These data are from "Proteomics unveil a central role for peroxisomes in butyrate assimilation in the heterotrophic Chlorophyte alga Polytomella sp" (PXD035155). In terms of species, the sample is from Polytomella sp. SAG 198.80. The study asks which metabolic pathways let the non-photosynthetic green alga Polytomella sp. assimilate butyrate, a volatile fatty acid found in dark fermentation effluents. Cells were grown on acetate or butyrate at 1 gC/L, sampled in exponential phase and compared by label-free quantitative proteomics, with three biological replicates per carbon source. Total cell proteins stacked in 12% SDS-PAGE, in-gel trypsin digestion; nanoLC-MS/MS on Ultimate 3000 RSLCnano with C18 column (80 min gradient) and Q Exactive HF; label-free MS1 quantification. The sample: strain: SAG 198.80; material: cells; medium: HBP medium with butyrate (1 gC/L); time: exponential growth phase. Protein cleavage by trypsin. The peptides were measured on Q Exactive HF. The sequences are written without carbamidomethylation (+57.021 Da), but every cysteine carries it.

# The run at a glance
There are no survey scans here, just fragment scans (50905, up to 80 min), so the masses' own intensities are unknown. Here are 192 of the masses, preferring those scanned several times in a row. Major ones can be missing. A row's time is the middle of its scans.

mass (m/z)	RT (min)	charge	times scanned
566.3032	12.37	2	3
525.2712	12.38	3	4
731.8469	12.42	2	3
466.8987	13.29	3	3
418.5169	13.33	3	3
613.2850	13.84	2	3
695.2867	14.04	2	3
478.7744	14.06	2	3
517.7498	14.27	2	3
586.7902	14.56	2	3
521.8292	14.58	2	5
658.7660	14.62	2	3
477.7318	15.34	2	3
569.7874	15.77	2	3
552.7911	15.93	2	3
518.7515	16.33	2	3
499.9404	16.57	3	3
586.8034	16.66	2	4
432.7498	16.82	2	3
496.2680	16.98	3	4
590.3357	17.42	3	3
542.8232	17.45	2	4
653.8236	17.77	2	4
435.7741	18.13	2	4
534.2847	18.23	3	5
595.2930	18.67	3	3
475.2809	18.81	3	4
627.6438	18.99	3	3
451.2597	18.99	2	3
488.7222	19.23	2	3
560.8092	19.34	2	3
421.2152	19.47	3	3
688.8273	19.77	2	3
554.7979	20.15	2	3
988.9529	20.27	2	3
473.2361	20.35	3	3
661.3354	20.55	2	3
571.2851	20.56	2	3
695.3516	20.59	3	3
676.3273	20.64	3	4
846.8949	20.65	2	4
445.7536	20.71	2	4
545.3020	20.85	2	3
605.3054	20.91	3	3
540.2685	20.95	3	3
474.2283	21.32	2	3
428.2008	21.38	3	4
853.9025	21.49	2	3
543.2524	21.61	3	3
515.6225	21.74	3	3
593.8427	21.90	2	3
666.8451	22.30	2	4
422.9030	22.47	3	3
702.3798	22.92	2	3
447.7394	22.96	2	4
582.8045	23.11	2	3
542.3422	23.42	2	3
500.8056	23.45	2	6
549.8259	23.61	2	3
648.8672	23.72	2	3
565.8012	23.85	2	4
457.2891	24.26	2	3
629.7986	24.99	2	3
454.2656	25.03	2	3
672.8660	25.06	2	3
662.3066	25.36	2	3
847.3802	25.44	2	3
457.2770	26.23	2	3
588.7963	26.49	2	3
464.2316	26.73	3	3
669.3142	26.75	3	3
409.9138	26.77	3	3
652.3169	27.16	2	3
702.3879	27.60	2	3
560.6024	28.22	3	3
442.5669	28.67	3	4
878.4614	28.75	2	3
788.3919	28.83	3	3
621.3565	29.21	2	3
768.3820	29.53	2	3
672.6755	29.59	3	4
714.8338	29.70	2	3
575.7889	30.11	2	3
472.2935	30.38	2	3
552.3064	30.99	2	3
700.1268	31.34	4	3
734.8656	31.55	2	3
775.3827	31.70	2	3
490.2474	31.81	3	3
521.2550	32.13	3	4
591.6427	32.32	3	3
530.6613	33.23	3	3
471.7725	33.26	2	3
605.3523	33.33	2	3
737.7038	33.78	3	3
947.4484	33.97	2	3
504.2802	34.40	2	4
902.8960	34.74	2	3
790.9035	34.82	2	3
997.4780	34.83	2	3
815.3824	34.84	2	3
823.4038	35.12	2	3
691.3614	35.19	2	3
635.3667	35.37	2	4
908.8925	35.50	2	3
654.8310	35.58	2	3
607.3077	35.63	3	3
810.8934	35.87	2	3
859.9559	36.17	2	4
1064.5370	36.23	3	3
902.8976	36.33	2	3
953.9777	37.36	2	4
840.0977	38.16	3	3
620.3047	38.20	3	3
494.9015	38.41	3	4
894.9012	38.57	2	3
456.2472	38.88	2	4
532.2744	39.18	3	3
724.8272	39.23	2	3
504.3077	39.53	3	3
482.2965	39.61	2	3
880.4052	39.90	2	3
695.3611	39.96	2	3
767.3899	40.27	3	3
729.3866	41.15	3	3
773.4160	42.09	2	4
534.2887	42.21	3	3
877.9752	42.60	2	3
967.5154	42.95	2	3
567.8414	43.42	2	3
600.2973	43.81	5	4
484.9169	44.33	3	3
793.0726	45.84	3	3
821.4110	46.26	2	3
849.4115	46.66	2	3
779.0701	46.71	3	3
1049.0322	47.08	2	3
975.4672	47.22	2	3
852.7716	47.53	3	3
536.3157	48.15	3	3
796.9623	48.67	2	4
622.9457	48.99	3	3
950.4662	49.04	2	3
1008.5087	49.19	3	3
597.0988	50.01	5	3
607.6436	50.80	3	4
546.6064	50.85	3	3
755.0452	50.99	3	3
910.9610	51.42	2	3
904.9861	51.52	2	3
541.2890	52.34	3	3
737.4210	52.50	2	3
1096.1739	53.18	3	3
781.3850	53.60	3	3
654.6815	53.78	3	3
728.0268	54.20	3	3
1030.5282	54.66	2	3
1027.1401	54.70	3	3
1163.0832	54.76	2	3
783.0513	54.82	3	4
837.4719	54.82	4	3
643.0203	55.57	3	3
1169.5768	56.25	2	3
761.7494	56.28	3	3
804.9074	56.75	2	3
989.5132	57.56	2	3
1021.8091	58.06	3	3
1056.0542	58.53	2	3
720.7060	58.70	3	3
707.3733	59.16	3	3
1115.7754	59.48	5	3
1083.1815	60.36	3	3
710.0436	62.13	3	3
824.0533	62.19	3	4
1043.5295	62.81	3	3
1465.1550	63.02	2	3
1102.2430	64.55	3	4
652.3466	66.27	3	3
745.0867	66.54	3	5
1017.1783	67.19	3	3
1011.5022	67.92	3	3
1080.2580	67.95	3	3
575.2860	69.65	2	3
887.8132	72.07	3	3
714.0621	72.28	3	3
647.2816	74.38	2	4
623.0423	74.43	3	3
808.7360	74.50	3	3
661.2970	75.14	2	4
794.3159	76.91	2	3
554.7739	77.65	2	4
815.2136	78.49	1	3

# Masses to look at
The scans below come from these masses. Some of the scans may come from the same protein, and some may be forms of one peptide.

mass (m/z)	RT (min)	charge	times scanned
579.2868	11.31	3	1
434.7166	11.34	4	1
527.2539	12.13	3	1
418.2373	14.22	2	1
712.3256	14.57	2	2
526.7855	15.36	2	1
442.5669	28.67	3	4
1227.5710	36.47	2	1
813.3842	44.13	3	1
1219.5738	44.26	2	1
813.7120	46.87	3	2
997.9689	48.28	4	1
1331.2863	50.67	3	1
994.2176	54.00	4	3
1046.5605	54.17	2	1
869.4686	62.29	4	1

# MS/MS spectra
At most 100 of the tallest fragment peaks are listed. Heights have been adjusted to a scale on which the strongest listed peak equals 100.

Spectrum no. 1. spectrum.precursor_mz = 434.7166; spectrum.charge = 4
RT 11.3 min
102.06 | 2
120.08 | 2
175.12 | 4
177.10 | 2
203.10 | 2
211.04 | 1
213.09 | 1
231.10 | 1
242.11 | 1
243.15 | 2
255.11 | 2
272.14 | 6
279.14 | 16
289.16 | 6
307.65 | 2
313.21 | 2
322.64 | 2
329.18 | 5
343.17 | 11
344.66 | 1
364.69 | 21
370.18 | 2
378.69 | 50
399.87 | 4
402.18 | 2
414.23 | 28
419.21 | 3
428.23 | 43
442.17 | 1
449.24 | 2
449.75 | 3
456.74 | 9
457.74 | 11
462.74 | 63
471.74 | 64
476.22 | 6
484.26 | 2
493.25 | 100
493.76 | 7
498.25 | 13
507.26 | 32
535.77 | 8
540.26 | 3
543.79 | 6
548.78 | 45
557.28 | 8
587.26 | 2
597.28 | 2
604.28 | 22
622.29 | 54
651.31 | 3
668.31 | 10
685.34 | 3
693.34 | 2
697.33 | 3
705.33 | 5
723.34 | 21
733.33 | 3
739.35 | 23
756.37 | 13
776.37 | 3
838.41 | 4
Interpreted peaks: 493.25 is y4, 471.74 is b9²⁺, 462.74 is b9-H2O²⁺, 622.29 is y5, 378.69 is b7²⁺, 548.78 is b11-H2O²⁺, 428.23 is b8²⁺, 507.26 is b10²⁺, 739.35 is b7-NH3, 604.28 is y5-H2O, 723.34 is y6, 279.14 is b4²⁺, 498.25 is b10-H2O²⁺, 756.37 is b7, 343.17 is b6²⁺, 668.31 is b6-NH3, 557.28 is b4, 289.16 is y2, 272.14 is y2-NH3, 476.22 is y4-NH3, 705.33 is y6-H2O, 838.41 is b8-NH3, 175.12 is y1, 685.34 is b6, 540.26 is b4-NH3, 776.37 is y7-H2O, 120.08 is immonium F, 597.28 is b5-NH3, 370.18 is b7-NH3²⁺, 313.21 is b2, 102.06 is immonium E, 203.10 is internal TE-CO, 307.65 is b5²⁺, 231.10 is internal TE, 213.09 is internal TE-H2O
Best candidate: RREDGAAVSATEGFNR
Chance of being right: 99%

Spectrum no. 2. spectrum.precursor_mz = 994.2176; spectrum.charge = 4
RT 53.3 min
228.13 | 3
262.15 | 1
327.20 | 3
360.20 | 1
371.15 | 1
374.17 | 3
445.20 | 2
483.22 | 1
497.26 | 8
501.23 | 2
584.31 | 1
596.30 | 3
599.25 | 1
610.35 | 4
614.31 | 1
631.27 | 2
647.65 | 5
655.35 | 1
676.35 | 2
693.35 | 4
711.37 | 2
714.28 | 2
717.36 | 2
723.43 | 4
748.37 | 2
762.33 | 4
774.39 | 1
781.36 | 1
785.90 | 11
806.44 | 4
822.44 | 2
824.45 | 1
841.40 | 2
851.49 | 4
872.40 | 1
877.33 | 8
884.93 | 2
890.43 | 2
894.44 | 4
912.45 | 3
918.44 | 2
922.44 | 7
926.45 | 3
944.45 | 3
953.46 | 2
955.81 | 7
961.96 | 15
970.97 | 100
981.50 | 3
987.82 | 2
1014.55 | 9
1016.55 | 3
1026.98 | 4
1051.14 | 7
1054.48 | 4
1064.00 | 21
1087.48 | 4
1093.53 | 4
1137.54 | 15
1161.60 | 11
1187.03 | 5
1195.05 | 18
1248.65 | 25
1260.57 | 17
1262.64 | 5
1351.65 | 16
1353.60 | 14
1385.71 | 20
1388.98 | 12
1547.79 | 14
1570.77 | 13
Interpreted peaks: 970.97 is y17²⁺, 1248.65 is y10, 1064.00 is y19²⁺, 1385.71 is y11, 1195.05 is y21²⁺, 1260.57 is y22²⁺, 1137.54 is y20²⁺, 961.96 is y17-H2O²⁺, 1353.60 is y24²⁺, 1570.77 is y13, 785.90 is y13²⁺, 1014.55 is y8, 497.26 is y4, 922.44 is y16²⁺, 647.65 is y17³⁺, 723.43 is y6, 1026.98 is y18-NH3²⁺, 806.44 is b9-H2O, 851.49 is y7, 610.35 is y5, 228.13 is b3, 374.17 is internal PFE, 884.93 is y15-H2O²⁺, 748.37 is y12-H2O²⁺, 631.27 is internal PFEAGE, 445.20 is internal PFEA, 711.37 is b8, 824.45 is b9, 360.20 is y3, 655.35 is internal PLPFEA, 614.31 is b7, 584.31 is internal PLPFE
Best candidate: GVAIDGTPLPFEAGEMDFGEPGTN(+0.98)GQHSFYQLIHQGR
Chance of being right: 95%

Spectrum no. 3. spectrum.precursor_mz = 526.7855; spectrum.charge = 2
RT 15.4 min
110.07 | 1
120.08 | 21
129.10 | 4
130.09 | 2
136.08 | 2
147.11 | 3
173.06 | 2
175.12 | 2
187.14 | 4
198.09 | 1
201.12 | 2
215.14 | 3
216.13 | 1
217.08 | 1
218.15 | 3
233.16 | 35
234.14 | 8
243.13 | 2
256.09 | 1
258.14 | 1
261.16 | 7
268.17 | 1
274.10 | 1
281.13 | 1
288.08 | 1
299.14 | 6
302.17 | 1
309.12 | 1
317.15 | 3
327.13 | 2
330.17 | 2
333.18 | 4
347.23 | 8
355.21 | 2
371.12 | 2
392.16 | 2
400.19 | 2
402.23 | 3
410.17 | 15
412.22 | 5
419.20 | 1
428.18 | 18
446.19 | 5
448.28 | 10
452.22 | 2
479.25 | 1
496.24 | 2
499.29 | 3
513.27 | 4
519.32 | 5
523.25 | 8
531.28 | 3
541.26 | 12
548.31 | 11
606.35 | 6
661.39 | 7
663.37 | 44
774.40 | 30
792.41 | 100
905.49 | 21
Interpreted peaks: 792.41 is y8, 663.37 is y7, 233.16 is a2, 774.40 is y8-H2O, 905.49 is y9, 120.08 is immonium F, 448.28 is y4, 347.23 is y3, 234.14 is y2, 261.16 is b2, 606.35 is y6, 519.32 is y5, 129.10 is y1-H2O, 187.14 is internal TI-CO, 215.14 is internal TI, 317.15 is internal GSAT, 147.11 is y1, 243.13 is internal LE, 130.09 is y1-NH3, 201.12 is internal IS, 256.09 is internal EGS-H2O, 302.17 is internal TIS, 274.10 is internal EGS, 216.13 is y2-H2O
Best candidate: FLEGSATISK
Chance of being right: 99%

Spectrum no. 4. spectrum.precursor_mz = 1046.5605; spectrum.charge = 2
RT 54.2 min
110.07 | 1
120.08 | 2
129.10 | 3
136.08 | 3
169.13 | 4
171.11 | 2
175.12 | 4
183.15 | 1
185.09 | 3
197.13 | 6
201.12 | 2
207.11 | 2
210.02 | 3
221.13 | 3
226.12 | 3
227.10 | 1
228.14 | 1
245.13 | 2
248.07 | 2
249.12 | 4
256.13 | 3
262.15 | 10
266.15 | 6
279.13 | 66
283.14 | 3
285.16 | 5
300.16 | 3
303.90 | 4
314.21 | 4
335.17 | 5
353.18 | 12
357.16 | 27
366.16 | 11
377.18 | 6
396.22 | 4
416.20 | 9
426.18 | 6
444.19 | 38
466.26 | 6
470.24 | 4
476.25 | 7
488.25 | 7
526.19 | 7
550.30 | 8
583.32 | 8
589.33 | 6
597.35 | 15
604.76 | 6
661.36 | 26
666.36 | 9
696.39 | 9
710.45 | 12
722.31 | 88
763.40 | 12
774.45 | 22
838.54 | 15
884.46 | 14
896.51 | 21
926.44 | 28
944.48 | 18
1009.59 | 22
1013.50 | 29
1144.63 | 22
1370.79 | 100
Interpreted peaks: 1370.79 is b13, 722.31 is y6, 279.13 is y2, 444.19 is internal PVCS, 357.16 is internal PVC, 661.36 is b6, 1144.63 is b11, 597.35 is internal PSVSLL, 366.16 is y3, 526.19 is y4, 197.13 is internal PV, 470.24 is internal LPVC, 314.21 is internal SLL, 169.13 is internal PV-CO, 249.12 is b2, 221.13 is a2, 136.08 is immonium Y, 185.09 is internal PS, 248.07 is internal CS, 120.08 is immonium F, 171.11 is internal LG, 201.12 is internal SL
Best candidate: TFLGNKPSVSLLLPVCSPY
Chance of being right: 90%

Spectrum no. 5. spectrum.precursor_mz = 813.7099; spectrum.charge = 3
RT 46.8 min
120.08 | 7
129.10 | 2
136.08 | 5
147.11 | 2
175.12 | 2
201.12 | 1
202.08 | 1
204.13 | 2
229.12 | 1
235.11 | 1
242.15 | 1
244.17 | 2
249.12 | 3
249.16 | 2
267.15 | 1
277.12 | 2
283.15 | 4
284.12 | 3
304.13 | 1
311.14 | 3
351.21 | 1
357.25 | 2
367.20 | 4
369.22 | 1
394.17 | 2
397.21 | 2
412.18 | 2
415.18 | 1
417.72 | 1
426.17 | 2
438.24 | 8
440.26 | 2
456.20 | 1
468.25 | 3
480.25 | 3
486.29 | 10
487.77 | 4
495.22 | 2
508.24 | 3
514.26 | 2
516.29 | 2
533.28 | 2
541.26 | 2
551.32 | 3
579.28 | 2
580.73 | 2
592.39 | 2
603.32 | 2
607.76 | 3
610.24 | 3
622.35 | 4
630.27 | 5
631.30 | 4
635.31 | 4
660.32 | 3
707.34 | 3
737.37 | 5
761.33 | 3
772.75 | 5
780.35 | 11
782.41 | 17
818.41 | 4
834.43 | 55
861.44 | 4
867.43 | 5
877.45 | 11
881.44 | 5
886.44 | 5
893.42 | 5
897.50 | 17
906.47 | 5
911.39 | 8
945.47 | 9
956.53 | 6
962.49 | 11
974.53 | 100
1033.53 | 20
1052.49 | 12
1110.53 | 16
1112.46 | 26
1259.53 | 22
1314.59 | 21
Interpreted peaks: 834.43 is y8, 1112.46 is b10, 1259.53 is b11, 1033.53 is y10, 780.35 is b7, 962.49 is y9, 945.47 is y9-NH3, 911.39 is b8, 438.24 is y4, 120.08 is immonium F, 136.08 is immonium Y, 630.27 is b11²⁺, 631.30 is internal PDALAY, 622.35 is y6, 367.20 is y3, 551.32 is y5, 284.12 is internal PDA, 468.25 is internal PDALA, 495.22 is internal HDEL, 147.11 is y1, 129.10 is y1-H2O, 412.18 is internal AQPD, 204.13 is y2, 397.21 is internal PDAL, 456.20 is b8²⁺, 417.72 is y8²⁺
Best candidate: VAN(+0.98)HDELMSNFFAQPDALAYGK
Chance of being right: 90%

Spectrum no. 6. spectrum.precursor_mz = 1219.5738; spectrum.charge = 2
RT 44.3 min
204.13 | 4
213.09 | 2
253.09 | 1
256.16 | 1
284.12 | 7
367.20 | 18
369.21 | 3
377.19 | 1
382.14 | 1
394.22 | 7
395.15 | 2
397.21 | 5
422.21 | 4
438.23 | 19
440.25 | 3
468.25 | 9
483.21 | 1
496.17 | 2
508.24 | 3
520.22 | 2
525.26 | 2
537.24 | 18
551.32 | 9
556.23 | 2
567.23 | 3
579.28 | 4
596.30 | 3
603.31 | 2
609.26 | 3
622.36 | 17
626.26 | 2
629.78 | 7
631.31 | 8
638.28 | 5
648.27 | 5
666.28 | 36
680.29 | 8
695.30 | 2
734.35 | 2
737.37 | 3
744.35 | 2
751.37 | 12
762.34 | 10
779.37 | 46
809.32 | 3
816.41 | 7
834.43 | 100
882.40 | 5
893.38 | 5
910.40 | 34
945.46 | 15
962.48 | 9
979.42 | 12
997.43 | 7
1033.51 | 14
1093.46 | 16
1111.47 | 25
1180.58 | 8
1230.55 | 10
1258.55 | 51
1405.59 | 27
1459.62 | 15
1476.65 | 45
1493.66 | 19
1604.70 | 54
Against scan 5, this peptide measures about 0.97 Da lighter. The peaks in common include scan 5's y2, y3, y4, y5, y6, y8, y9 and y10. Shifted by that mass, divided by the ion's charge: that scan's b7 to 779.37, b8 to 910.40, b10 to 1111.47, b11 to 1258.55, b11²⁺ to 629.78.
Interpreted peaks: 834.43 is y8, 1604.70 is b14, 1258.55 is b11, 779.37 is b7, 1476.65 is b13, 666.28 is b6, 910.40 is b8, 1405.59 is b12, 1111.47 is b10, 438.23 is y4, 537.24 is b5, 367.20 is y3, 622.36 is y6, 1093.46 is b10-H2O, 945.46 is y9-NH3, 1459.62 is b13-NH3, 1033.51 is y10, 979.42 is b9-H2O, 751.37 is a7, 762.34 is b7-NH3, 1230.55 is a11, 551.32 is y5, 962.48 is y9, 468.25 is internal PDALA, 1180.58 is y11, 631.31 is internal PDALAY, 394.22 is a4, 629.78 is b11²⁺, 284.12 is internal PDA, 997.43 is b9, 397.21 is internal PDAL, 882.40 is a8, 638.28 is a6, 648.27 is b6-H2O, 893.38 is b8-NH3, 204.13 is y2, 422.21 is b4, 737.37 is y7, 520.22 is b5-NH3, 213.09 is internal PD, 496.17 is internal NHDE, 382.14 is internal HDE, 253.09 is internal HD, 256.16 is internal ALA
Best candidate: VANHDELMSNFFAQPDALAYGK
Chance of being right: 99%

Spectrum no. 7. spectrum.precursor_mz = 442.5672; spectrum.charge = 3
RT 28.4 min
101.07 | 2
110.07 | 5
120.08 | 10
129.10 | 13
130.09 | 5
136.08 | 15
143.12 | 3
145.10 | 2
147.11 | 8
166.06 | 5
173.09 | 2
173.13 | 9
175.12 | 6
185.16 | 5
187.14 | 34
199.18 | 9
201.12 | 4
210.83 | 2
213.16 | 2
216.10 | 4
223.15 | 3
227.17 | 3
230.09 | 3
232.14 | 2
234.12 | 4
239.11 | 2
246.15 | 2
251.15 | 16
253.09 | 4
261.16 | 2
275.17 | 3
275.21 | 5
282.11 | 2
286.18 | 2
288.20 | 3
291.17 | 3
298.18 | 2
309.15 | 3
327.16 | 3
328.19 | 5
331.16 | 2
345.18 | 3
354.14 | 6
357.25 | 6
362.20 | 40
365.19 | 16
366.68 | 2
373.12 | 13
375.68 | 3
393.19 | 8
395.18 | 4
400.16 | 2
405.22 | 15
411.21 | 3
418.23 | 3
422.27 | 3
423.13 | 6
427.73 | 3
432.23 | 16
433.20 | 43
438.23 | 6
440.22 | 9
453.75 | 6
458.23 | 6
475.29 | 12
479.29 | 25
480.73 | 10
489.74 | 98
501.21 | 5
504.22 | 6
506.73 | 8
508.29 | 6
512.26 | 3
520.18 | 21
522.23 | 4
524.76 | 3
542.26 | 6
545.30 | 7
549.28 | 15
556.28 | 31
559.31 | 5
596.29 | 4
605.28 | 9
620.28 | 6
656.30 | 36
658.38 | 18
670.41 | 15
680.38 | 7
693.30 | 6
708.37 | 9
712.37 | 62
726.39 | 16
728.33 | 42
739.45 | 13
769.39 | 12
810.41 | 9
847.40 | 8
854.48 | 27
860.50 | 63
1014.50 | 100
Interpreted peaks: 1014.50 is y8, 187.14 is a2, 556.28 is y9²⁺, 854.48 is y7, 479.29 is y4, 520.18 is internal PCDF, 373.12 is internal PCD, 739.45 is y6, 129.10 is y1-H2O, 120.08 is immonium F, 147.11 is y1, 847.40 is b7, 423.13 is internal CDF, 130.09 is y1-NH3, 275.21 is y2, 422.27 is y3
Best candidate: TIPCDFIGFKK
Chance of being right: 99%

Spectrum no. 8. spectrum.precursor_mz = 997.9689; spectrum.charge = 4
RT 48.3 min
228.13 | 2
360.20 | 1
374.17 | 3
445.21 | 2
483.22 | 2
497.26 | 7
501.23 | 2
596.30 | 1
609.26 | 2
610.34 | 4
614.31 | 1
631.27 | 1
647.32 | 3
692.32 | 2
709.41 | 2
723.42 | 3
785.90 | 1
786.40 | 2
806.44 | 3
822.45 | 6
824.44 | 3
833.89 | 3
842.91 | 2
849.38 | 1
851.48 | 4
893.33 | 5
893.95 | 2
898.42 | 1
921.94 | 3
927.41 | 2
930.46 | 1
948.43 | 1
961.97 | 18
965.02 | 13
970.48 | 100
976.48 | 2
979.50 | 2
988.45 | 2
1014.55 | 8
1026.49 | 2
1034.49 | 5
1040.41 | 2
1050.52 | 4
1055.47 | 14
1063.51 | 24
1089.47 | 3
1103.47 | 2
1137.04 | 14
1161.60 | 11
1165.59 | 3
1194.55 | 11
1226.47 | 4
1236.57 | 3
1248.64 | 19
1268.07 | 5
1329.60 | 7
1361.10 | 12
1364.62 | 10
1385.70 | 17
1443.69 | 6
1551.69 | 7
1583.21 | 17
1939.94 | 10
Compared with scan 2, the neutral mass is about 15.01 Da heavier. The peaks in common include that scan's y4, y5, y6, y7, y8, y10, y11 and y13²⁺. Moved by the same mass, divided by the ion's charge: that scan's y22²⁺ to 1268.07, y24²⁺ to 1361.10.
Interpreted peaks: 970.48 is y17²⁺, 1063.51 is y19²⁺, 1248.64 is y10, 961.97 is y17-NH3²⁺, 1385.70 is y11, 1583.21 is y28²⁺, 1137.04 is y20²⁺, 1361.10 is y24²⁺, 1194.55 is y21²⁺, 1161.60 is y9, 1939.94 is y17, 1014.55 is y8, 497.26 is y4, 1268.07 is y22²⁺, 610.34 is y5, 851.48 is y7, 647.32 is y17³⁺, 723.42 is y6, 806.44 is b9-H2O, 921.94 is y16²⁺, 374.17 is internal PFE, 824.44 is b9, 1026.49 is y18-NH3²⁺, 228.13 is b3, 842.91 is y14²⁺, 445.21 is internal PFEA, 596.30 is b7-H2O, 631.27 is internal PFEAGE, 360.20 is y3, 785.90 is y13²⁺, 614.31 is b7
Best candidate: GVAIDGTPLPFEAGEM(+15.99)DFGEPGTNGQHSFYQLIHQGR
Chance of being right: 99%

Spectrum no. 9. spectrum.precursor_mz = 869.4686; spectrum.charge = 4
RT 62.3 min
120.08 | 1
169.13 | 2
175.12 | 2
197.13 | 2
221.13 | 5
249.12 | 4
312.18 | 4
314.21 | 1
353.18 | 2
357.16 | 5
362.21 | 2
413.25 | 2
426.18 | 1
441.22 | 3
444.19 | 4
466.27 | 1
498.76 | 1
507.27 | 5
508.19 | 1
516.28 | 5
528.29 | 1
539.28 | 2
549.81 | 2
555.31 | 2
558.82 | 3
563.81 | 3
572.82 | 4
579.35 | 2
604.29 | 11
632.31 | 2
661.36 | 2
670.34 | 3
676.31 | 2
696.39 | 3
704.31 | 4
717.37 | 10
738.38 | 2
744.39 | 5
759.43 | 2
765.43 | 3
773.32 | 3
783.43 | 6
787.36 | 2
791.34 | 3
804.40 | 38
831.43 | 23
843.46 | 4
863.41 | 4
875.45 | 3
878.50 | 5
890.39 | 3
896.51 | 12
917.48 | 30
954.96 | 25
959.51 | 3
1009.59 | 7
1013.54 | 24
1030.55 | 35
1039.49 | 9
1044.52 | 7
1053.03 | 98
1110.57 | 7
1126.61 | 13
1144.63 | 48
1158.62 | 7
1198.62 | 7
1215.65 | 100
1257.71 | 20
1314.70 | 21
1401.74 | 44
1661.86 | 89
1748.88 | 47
Against scan 4, the neutral mass is about 1382.74 Da heavier. The peaks in common include that scan's b2, b6 and b11. Moved by the same mass: scan 4's y2 to 1661.86 (y14 here), y3 to 1748.88 (y15 here).
Interpreted peaks: 1215.65 is y10, 1053.03 is y18²⁺, 1661.86 is y14, 1144.63 is b11, 1748.88 is y15, 1401.74 is y12, 804.40 is y6, 1030.55 is y8, 917.48 is y7, 954.96 is y16²⁺, 1013.54 is b10-H2O, 831.43 is y14²⁺, 1314.70 is y11, 1257.71 is b12, 1126.61 is b11-H2O, 604.29 is y4, 717.37 is y5, 1198.62 is y10-NH3, 1158.62 is y9, 1044.52 is y18-NH3²⁺, 516.28 is b10²⁺, 357.16 is internal PVC, 221.13 is a2, 507.27 is b10-H2O²⁺, 249.12 is b2, 572.82 is b11²⁺, 312.18 is y2, 444.19 is internal PVCS, 563.81 is b11-H2O²⁺, 441.22 is y3, 661.36 is b6, 787.36 is y6-NH3, 197.13 is internal PV, 169.13 is internal PV-CO, 413.25 is internal LGNK, 362.21 is b3, 175.12 is y1, 508.19 is internal CSPY, 314.21 is internal SLL, 120.08 is immonium F
Best candidate: TFLGNKPSVSLLLPVCSPYSVGQLLSLYEHR
Chance of being right: 99%

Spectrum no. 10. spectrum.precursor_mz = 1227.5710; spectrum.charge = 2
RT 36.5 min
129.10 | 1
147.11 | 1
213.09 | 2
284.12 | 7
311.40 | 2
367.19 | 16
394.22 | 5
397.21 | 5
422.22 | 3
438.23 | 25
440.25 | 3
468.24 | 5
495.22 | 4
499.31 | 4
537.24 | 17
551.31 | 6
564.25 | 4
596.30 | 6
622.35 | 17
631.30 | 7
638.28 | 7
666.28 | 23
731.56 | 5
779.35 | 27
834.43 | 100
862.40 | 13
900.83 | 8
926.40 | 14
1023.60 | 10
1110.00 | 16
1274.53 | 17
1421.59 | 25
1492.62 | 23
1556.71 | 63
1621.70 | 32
Compared with scan 6, the neutral mass is about 15.99 Da heavier. Recurring here: scan 6's b5, b6, b7, y3, y4, y5, y6 and y8. Shifted by that mass: that scan's b8 to 926.40, b11 to 1274.53, b12 to 1421.59, b13 to 1492.62.
Interpreted peaks: 834.43 is y8, 779.35 is b7, 1421.59 is b12, 438.23 is y4, 1492.62 is b13, 666.28 is b6, 537.24 is b5, 1274.53 is b11, 622.35 is y6, 367.19 is y3, 926.40 is b8, 862.40 is b8-CH4SO, 638.28 is a6, 284.12 is internal PDA, 551.31 is y5, 397.21 is internal PDAL, 394.22 is a4, 468.24 is internal PDALA, 495.22 is internal HDEL, 422.22 is b4, 213.09 is internal PD, 129.10 is y1-H2O, 147.11 is y1
Best candidate: VANHDELM(+15.99)SNFFAQPDALAYGK
Chance of being right: 99%

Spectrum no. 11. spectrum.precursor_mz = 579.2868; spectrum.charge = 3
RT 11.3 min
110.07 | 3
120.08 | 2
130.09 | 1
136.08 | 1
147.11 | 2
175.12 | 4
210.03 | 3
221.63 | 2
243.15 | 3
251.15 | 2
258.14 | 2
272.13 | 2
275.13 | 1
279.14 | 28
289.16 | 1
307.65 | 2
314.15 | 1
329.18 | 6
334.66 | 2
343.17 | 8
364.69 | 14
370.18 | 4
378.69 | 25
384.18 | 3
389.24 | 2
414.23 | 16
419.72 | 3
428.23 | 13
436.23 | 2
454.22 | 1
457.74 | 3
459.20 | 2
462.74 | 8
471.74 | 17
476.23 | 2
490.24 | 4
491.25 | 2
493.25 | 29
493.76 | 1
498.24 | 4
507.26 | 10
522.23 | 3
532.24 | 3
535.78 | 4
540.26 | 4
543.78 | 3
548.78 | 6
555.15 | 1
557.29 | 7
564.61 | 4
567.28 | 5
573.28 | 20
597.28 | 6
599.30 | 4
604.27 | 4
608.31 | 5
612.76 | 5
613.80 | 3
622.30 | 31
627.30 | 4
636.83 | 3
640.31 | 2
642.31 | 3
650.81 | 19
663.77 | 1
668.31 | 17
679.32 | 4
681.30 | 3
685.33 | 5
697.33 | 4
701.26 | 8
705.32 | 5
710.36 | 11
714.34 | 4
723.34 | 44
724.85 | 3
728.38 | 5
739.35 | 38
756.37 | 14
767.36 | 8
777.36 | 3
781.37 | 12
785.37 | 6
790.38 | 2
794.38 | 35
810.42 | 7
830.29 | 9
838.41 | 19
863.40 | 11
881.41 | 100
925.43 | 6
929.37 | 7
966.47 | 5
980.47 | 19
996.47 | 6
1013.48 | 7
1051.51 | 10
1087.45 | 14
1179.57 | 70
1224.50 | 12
The same neutral mass as scan 1, in a different charge state and at about the same time. The peaks in common include scan 1's b8²⁺, b9²⁺, b10²⁺, y1, y2, y4, y5 and y6.
Interpreted peaks: 881.41 is y8, 1179.57 is y12, 723.34 is y6, 739.35 is b7-NH3, 794.38 is y7, 622.30 is y5, 493.25 is y4, 279.14 is b4²⁺, 378.69 is b7²⁺, 573.28 is precursor-H2O³⁺, 980.47 is y9, 838.41 is b8-NH3, 650.81 is b13²⁺, 668.31 is b6-NH3, 471.74 is b9²⁺, 756.37 is b7, 428.23 is b8²⁺, 781.37 is b15²⁺, 863.40 is y8-H2O, 1051.51 is y10, 507.26 is b10²⁺, 462.74 is b9-H2O²⁺, 343.17 is b6²⁺, 557.29 is b4, 548.78 is b11-H2O²⁺, 597.28 is b5-NH3, 685.33 is b6, 705.32 is y6-H2O, 728.38 is a7, 175.12 is y1, 540.26 is b4-NH3, 419.72 is b8-NH3²⁺, 642.31 is b13-NH3²⁺, 613.80 is b12-NH3²⁺, 777.36 is y7-NH3, 272.13 is y2-NH3, 790.38 is y15²⁺, 307.65 is b5²⁺, 258.14 is internal AVS, 436.23 is y3, 221.63 is b3²⁺, 120.08 is immonium F, 476.23 is y4-NH3, 334.66 is b6-NH3²⁺, 289.16 is y2
Best candidate: RREDGAAVSATEGFNR
Chance of being right: 99%

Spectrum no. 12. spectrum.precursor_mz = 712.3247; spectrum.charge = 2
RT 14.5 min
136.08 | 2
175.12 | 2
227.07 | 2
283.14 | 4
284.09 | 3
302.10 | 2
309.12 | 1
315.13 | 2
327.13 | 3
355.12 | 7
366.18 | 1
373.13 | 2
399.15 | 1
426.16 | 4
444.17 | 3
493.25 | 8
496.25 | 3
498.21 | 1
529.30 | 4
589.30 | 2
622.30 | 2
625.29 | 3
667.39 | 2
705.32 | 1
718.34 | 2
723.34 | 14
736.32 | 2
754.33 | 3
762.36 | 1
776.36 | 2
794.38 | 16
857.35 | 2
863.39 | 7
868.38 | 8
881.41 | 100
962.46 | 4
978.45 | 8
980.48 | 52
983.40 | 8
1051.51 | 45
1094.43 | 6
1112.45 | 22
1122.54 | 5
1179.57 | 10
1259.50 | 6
Compared with scan 1, the neutral mass is about 312.20 Da lighter. Shared peaks include scan 1's y1, y4, y5 and y6. Moved by the same mass: that scan's b6 to 373.13 (b4 here), b7 to 444.17 (b5 here).
Interpreted peaks: 881.41 is y8, 980.48 is y9, 1051.51 is y10, 794.38 is y7, 723.34 is y6, 1179.57 is y12, 493.25 is y4, 355.12 is b4-H2O, 426.16 is b5-H2O, 962.46 is y9-H2O, 284.09 is b3-H2O, 444.17 is b5, 302.10 is b3, 622.30 is y5, 776.36 is y7-H2O, 315.13 is internal DGAA, 227.07 is b2-H2O, 373.13 is b4, 175.12 is y1
Best candidate: EDGAAVSATEGFNR
Chance of being right: 99%

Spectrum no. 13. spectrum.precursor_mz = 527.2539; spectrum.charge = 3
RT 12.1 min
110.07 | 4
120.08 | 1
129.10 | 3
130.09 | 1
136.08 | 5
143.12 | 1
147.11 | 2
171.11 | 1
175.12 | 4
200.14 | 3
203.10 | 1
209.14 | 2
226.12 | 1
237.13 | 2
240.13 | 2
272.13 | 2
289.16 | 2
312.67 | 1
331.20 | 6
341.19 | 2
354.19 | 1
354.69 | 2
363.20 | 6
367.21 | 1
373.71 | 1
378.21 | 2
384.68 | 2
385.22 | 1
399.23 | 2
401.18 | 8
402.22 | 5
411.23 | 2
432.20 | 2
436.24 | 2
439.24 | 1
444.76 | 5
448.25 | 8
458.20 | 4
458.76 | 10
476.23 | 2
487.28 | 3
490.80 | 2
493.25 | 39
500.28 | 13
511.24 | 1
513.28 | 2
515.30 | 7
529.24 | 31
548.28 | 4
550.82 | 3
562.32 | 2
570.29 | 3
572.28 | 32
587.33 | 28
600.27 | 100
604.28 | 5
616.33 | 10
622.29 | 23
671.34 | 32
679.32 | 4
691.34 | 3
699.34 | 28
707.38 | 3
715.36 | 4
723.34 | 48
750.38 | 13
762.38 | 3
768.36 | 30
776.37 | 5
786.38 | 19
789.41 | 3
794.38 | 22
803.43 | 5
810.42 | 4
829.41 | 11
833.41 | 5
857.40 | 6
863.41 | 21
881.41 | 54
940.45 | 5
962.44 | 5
Against scan 1, this peptide measures about 156.10 Da lighter. Recurring here: scan 1's y1, y2, y4, y5 and y6. Shifted by that mass: that scan's b4 to 401.18 (b3 here), b6 to 529.24 (b5 here), b7 to 600.27 (b6 here).
Interpreted peaks: 600.27 is b6, 881.41 is y8, 723.34 is y6, 493.25 is y4, 572.28 is a6, 671.34 is a7, 529.24 is b5, 768.36 is b8-H2O, 699.34 is b7, 622.29 is y5, 794.38 is y7, 863.41 is y8-H2O, 786.38 is b8, 829.41 is a9, 401.18 is b3, 857.40 is b9, 940.45 is b10-H2O, 604.28 is y5-H2O, 776.37 is y7-H2O, 458.20 is b4, 175.12 is y1, 476.23 is y4-NH3, 384.68 is b8-H2O²⁺, 272.13 is y2-NH3, 432.20 is y8-H2O²⁺, 289.16 is y2, 120.08 is immonium F, 143.12 is internal AV-CO, 171.11 is internal AV
Best candidate: REDGAAVSATEGFNR
Chance of being right: 99%

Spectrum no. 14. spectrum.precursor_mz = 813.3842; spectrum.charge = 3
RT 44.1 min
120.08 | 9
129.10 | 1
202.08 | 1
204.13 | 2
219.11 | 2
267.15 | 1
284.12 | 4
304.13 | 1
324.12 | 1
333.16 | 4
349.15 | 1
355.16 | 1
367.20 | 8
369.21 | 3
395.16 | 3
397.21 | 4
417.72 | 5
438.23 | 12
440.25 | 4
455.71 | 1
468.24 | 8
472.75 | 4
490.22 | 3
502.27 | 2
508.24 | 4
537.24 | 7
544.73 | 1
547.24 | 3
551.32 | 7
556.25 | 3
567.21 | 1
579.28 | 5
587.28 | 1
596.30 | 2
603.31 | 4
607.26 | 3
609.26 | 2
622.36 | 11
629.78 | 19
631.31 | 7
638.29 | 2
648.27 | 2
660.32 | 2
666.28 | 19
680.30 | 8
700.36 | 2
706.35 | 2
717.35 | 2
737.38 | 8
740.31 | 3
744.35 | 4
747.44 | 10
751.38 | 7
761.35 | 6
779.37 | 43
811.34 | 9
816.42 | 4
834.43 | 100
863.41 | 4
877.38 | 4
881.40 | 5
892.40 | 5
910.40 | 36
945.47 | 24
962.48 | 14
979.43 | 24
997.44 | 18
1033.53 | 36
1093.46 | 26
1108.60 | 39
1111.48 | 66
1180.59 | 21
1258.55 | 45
Same neutral mass as scan 6, at another charge and at about the same time. Shared peaks include scan 6's y4, y5, y6, y7, y8, y9, y10 and y11.
Interpreted peaks: 834.43 is y8, 1111.48 is b10, 1258.55 is b11, 779.37 is b7, 1033.53 is y10, 910.40 is b8, 1093.46 is b10-H2O, 945.47 is y9-NH3, 979.43 is b9-H2O, 1180.59 is y11, 629.78 is b11²⁺, 666.28 is b6, 997.44 is b9, 962.48 is y9, 438.23 is y4, 622.36 is y6, 120.08 is immonium F, 737.38 is y7, 468.24 is internal PDALA, 367.20 is y3, 631.31 is internal PDALAY, 537.24 is b5, 751.38 is a7, 551.32 is y5, 761.35 is b7-H2O, 417.72 is y8²⁺, 892.40 is b8-H2O, 284.12 is internal PDA, 816.42 is y8-H2O, 397.21 is internal PDAL, 472.75 is y9-H2O²⁺, 547.24 is b10-H2O²⁺, 556.25 is b10²⁺, 490.22 is b9-H2O²⁺, 204.13 is y2, 219.11 is internal FA, 648.27 is b6-H2O, 349.15 is internal SNF, 202.08 is internal SN, 267.15 is b3-H2O, 129.10 is y1-H2O, 455.71 is b8²⁺
Best candidate: VANHDELMSNFFAQPDALAYGK
Chance of being right: 99%

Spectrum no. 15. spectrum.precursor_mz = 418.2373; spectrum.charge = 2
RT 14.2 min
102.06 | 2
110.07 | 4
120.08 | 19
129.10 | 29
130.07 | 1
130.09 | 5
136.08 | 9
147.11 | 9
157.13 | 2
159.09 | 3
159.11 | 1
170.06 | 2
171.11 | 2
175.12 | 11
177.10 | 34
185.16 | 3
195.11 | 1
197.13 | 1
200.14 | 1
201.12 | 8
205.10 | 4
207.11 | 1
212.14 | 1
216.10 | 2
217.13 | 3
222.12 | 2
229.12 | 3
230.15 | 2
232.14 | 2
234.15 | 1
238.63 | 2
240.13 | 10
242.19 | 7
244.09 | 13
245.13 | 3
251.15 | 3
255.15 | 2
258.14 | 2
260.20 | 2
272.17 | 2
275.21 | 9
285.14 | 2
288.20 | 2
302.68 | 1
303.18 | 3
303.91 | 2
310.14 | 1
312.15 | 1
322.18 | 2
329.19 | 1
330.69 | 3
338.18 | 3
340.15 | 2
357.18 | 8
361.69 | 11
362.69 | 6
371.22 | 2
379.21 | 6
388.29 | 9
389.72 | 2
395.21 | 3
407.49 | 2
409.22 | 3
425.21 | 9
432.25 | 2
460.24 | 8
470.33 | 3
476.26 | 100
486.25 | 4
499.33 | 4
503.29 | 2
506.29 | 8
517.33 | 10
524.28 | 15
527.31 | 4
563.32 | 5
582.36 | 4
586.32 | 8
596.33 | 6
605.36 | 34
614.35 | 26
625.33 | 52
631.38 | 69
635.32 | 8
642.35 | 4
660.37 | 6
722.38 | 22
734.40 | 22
Interpreted peaks: -
Best candidate: no confident match

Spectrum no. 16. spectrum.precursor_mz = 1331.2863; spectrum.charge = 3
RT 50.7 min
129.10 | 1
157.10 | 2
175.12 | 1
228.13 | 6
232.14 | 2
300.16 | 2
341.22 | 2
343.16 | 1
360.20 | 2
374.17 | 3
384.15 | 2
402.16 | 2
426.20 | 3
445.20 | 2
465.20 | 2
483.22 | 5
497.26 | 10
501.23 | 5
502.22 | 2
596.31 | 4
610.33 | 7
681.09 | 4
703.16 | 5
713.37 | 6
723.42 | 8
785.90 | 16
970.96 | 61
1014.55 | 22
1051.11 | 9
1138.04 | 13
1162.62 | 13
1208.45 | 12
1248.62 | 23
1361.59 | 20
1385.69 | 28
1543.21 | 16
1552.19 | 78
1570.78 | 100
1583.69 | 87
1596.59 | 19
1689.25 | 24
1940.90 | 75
Interpreted peaks: 1570.78 is y13, 1583.69 is y28²⁺, 970.96 is y17²⁺, 1385.69 is y11, 1014.55 is y8, 1361.59 is y24²⁺, 785.90 is y13²⁺, 497.26 is y4, 723.42 is y6, 610.33 is y5, 228.13 is b3, 596.31 is b7-H2O, 374.17 is internal PFE, 341.22 is b4, 157.10 is b2, 445.20 is internal PFEA, 300.16 is internal AID, 360.20 is y3, 402.16 is internal TN(+0.98)GQ, 232.14 is y2, 129.10 is a2, 175.12 is y1
Best candidate: GVAIDGTPLPFEAGEM(+15.99)DFGEPGTN(+0.98)GQHSFYQLIHQGR isolated at M+2
Chance of being right: 90%

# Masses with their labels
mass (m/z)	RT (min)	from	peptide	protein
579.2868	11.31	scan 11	RREDGAAVSATEGFNR	Glucose-6-phosphate isomerase (A0A7S0V6I9)
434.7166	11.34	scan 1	RREDGAAVSATEGFNR	Glucose-6-phosphate isomerase (A0A7S0V6I9)
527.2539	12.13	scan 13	REDGAAVSATEGFNR	Glucose-6-phosphate isomerase (A0A7S0V6I9)
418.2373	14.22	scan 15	unknown	-
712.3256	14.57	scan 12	EDGAAVSATEGFNR	Glucose-6-phosphate isomerase (A0A7S0V6I9)
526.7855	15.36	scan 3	FLEGSATISK	Glucose-6-phosphate isomerase (A0A7S0V6I9)
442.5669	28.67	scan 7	TIPCDFIGFKK	Glucose-6-phosphate isomerase (A0A7S0V6I9)
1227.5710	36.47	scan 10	VANHDELM(+15.99)SNFFAQPDALAYGK	Glucose-6-phosphate isomerase (A0A7S0V6I9)
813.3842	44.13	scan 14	VANHDELMSNFFAQPDALAYGK	Glucose-6-phosphate isomerase (A0A7S0V6I9)
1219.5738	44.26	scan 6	VANHDELMSNFFAQPDALAYGK	Glucose-6-phosphate isomerase (A0A7S0V6I9)
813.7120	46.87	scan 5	VAN(+0.98)HDELMSNFFAQPDALAYGK	Glucose-6-phosphate isomerase (A0A7S0V6I9)
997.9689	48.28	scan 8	GVAIDGTPLPFEAGEM(+15.99)DFGEPGTNGQHSFYQLIHQGR	Glucose-6-phosphate isomerase (A0A7S0V6I9)
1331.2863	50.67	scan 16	GVAIDGTPLPFEAGEM(+15.99)DFGEPGTN(+0.98)GQHSFYQLIHQGR isolated at M+2	Glucose-6-phosphate isomerase (A0A7S0V6I9)
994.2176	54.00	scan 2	GVAIDGTPLPFEAGEMDFGEPGTN(+0.98)GQHSFYQLIHQGR	Glucose-6-phosphate isomerase (A0A7S0V6I9)
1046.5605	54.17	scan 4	TFLGNKPSVSLLLPVCSPY	Glucose-6-phosphate isomerase (A0A7S0V6I9)
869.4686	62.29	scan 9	TFLGNKPSVSLLLPVCSPYSVGQLLSLYEHR	Glucose-6-phosphate isomerase (A0A7S0V6I9)

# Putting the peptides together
- Scans 1, 2, 3, 4, 5, 6, 7, 8, 9, 10, 11, 12, 13, 14 and 16: 9 peptides of Glucose-6-phosphate isomerase (PPAR00522_LOCUS15569, A0A7S0V6I9, Polytomella parva). These scans cover residues 429-476, 488-509, 528-558, 594-609 and 618-627 of its 637 residues.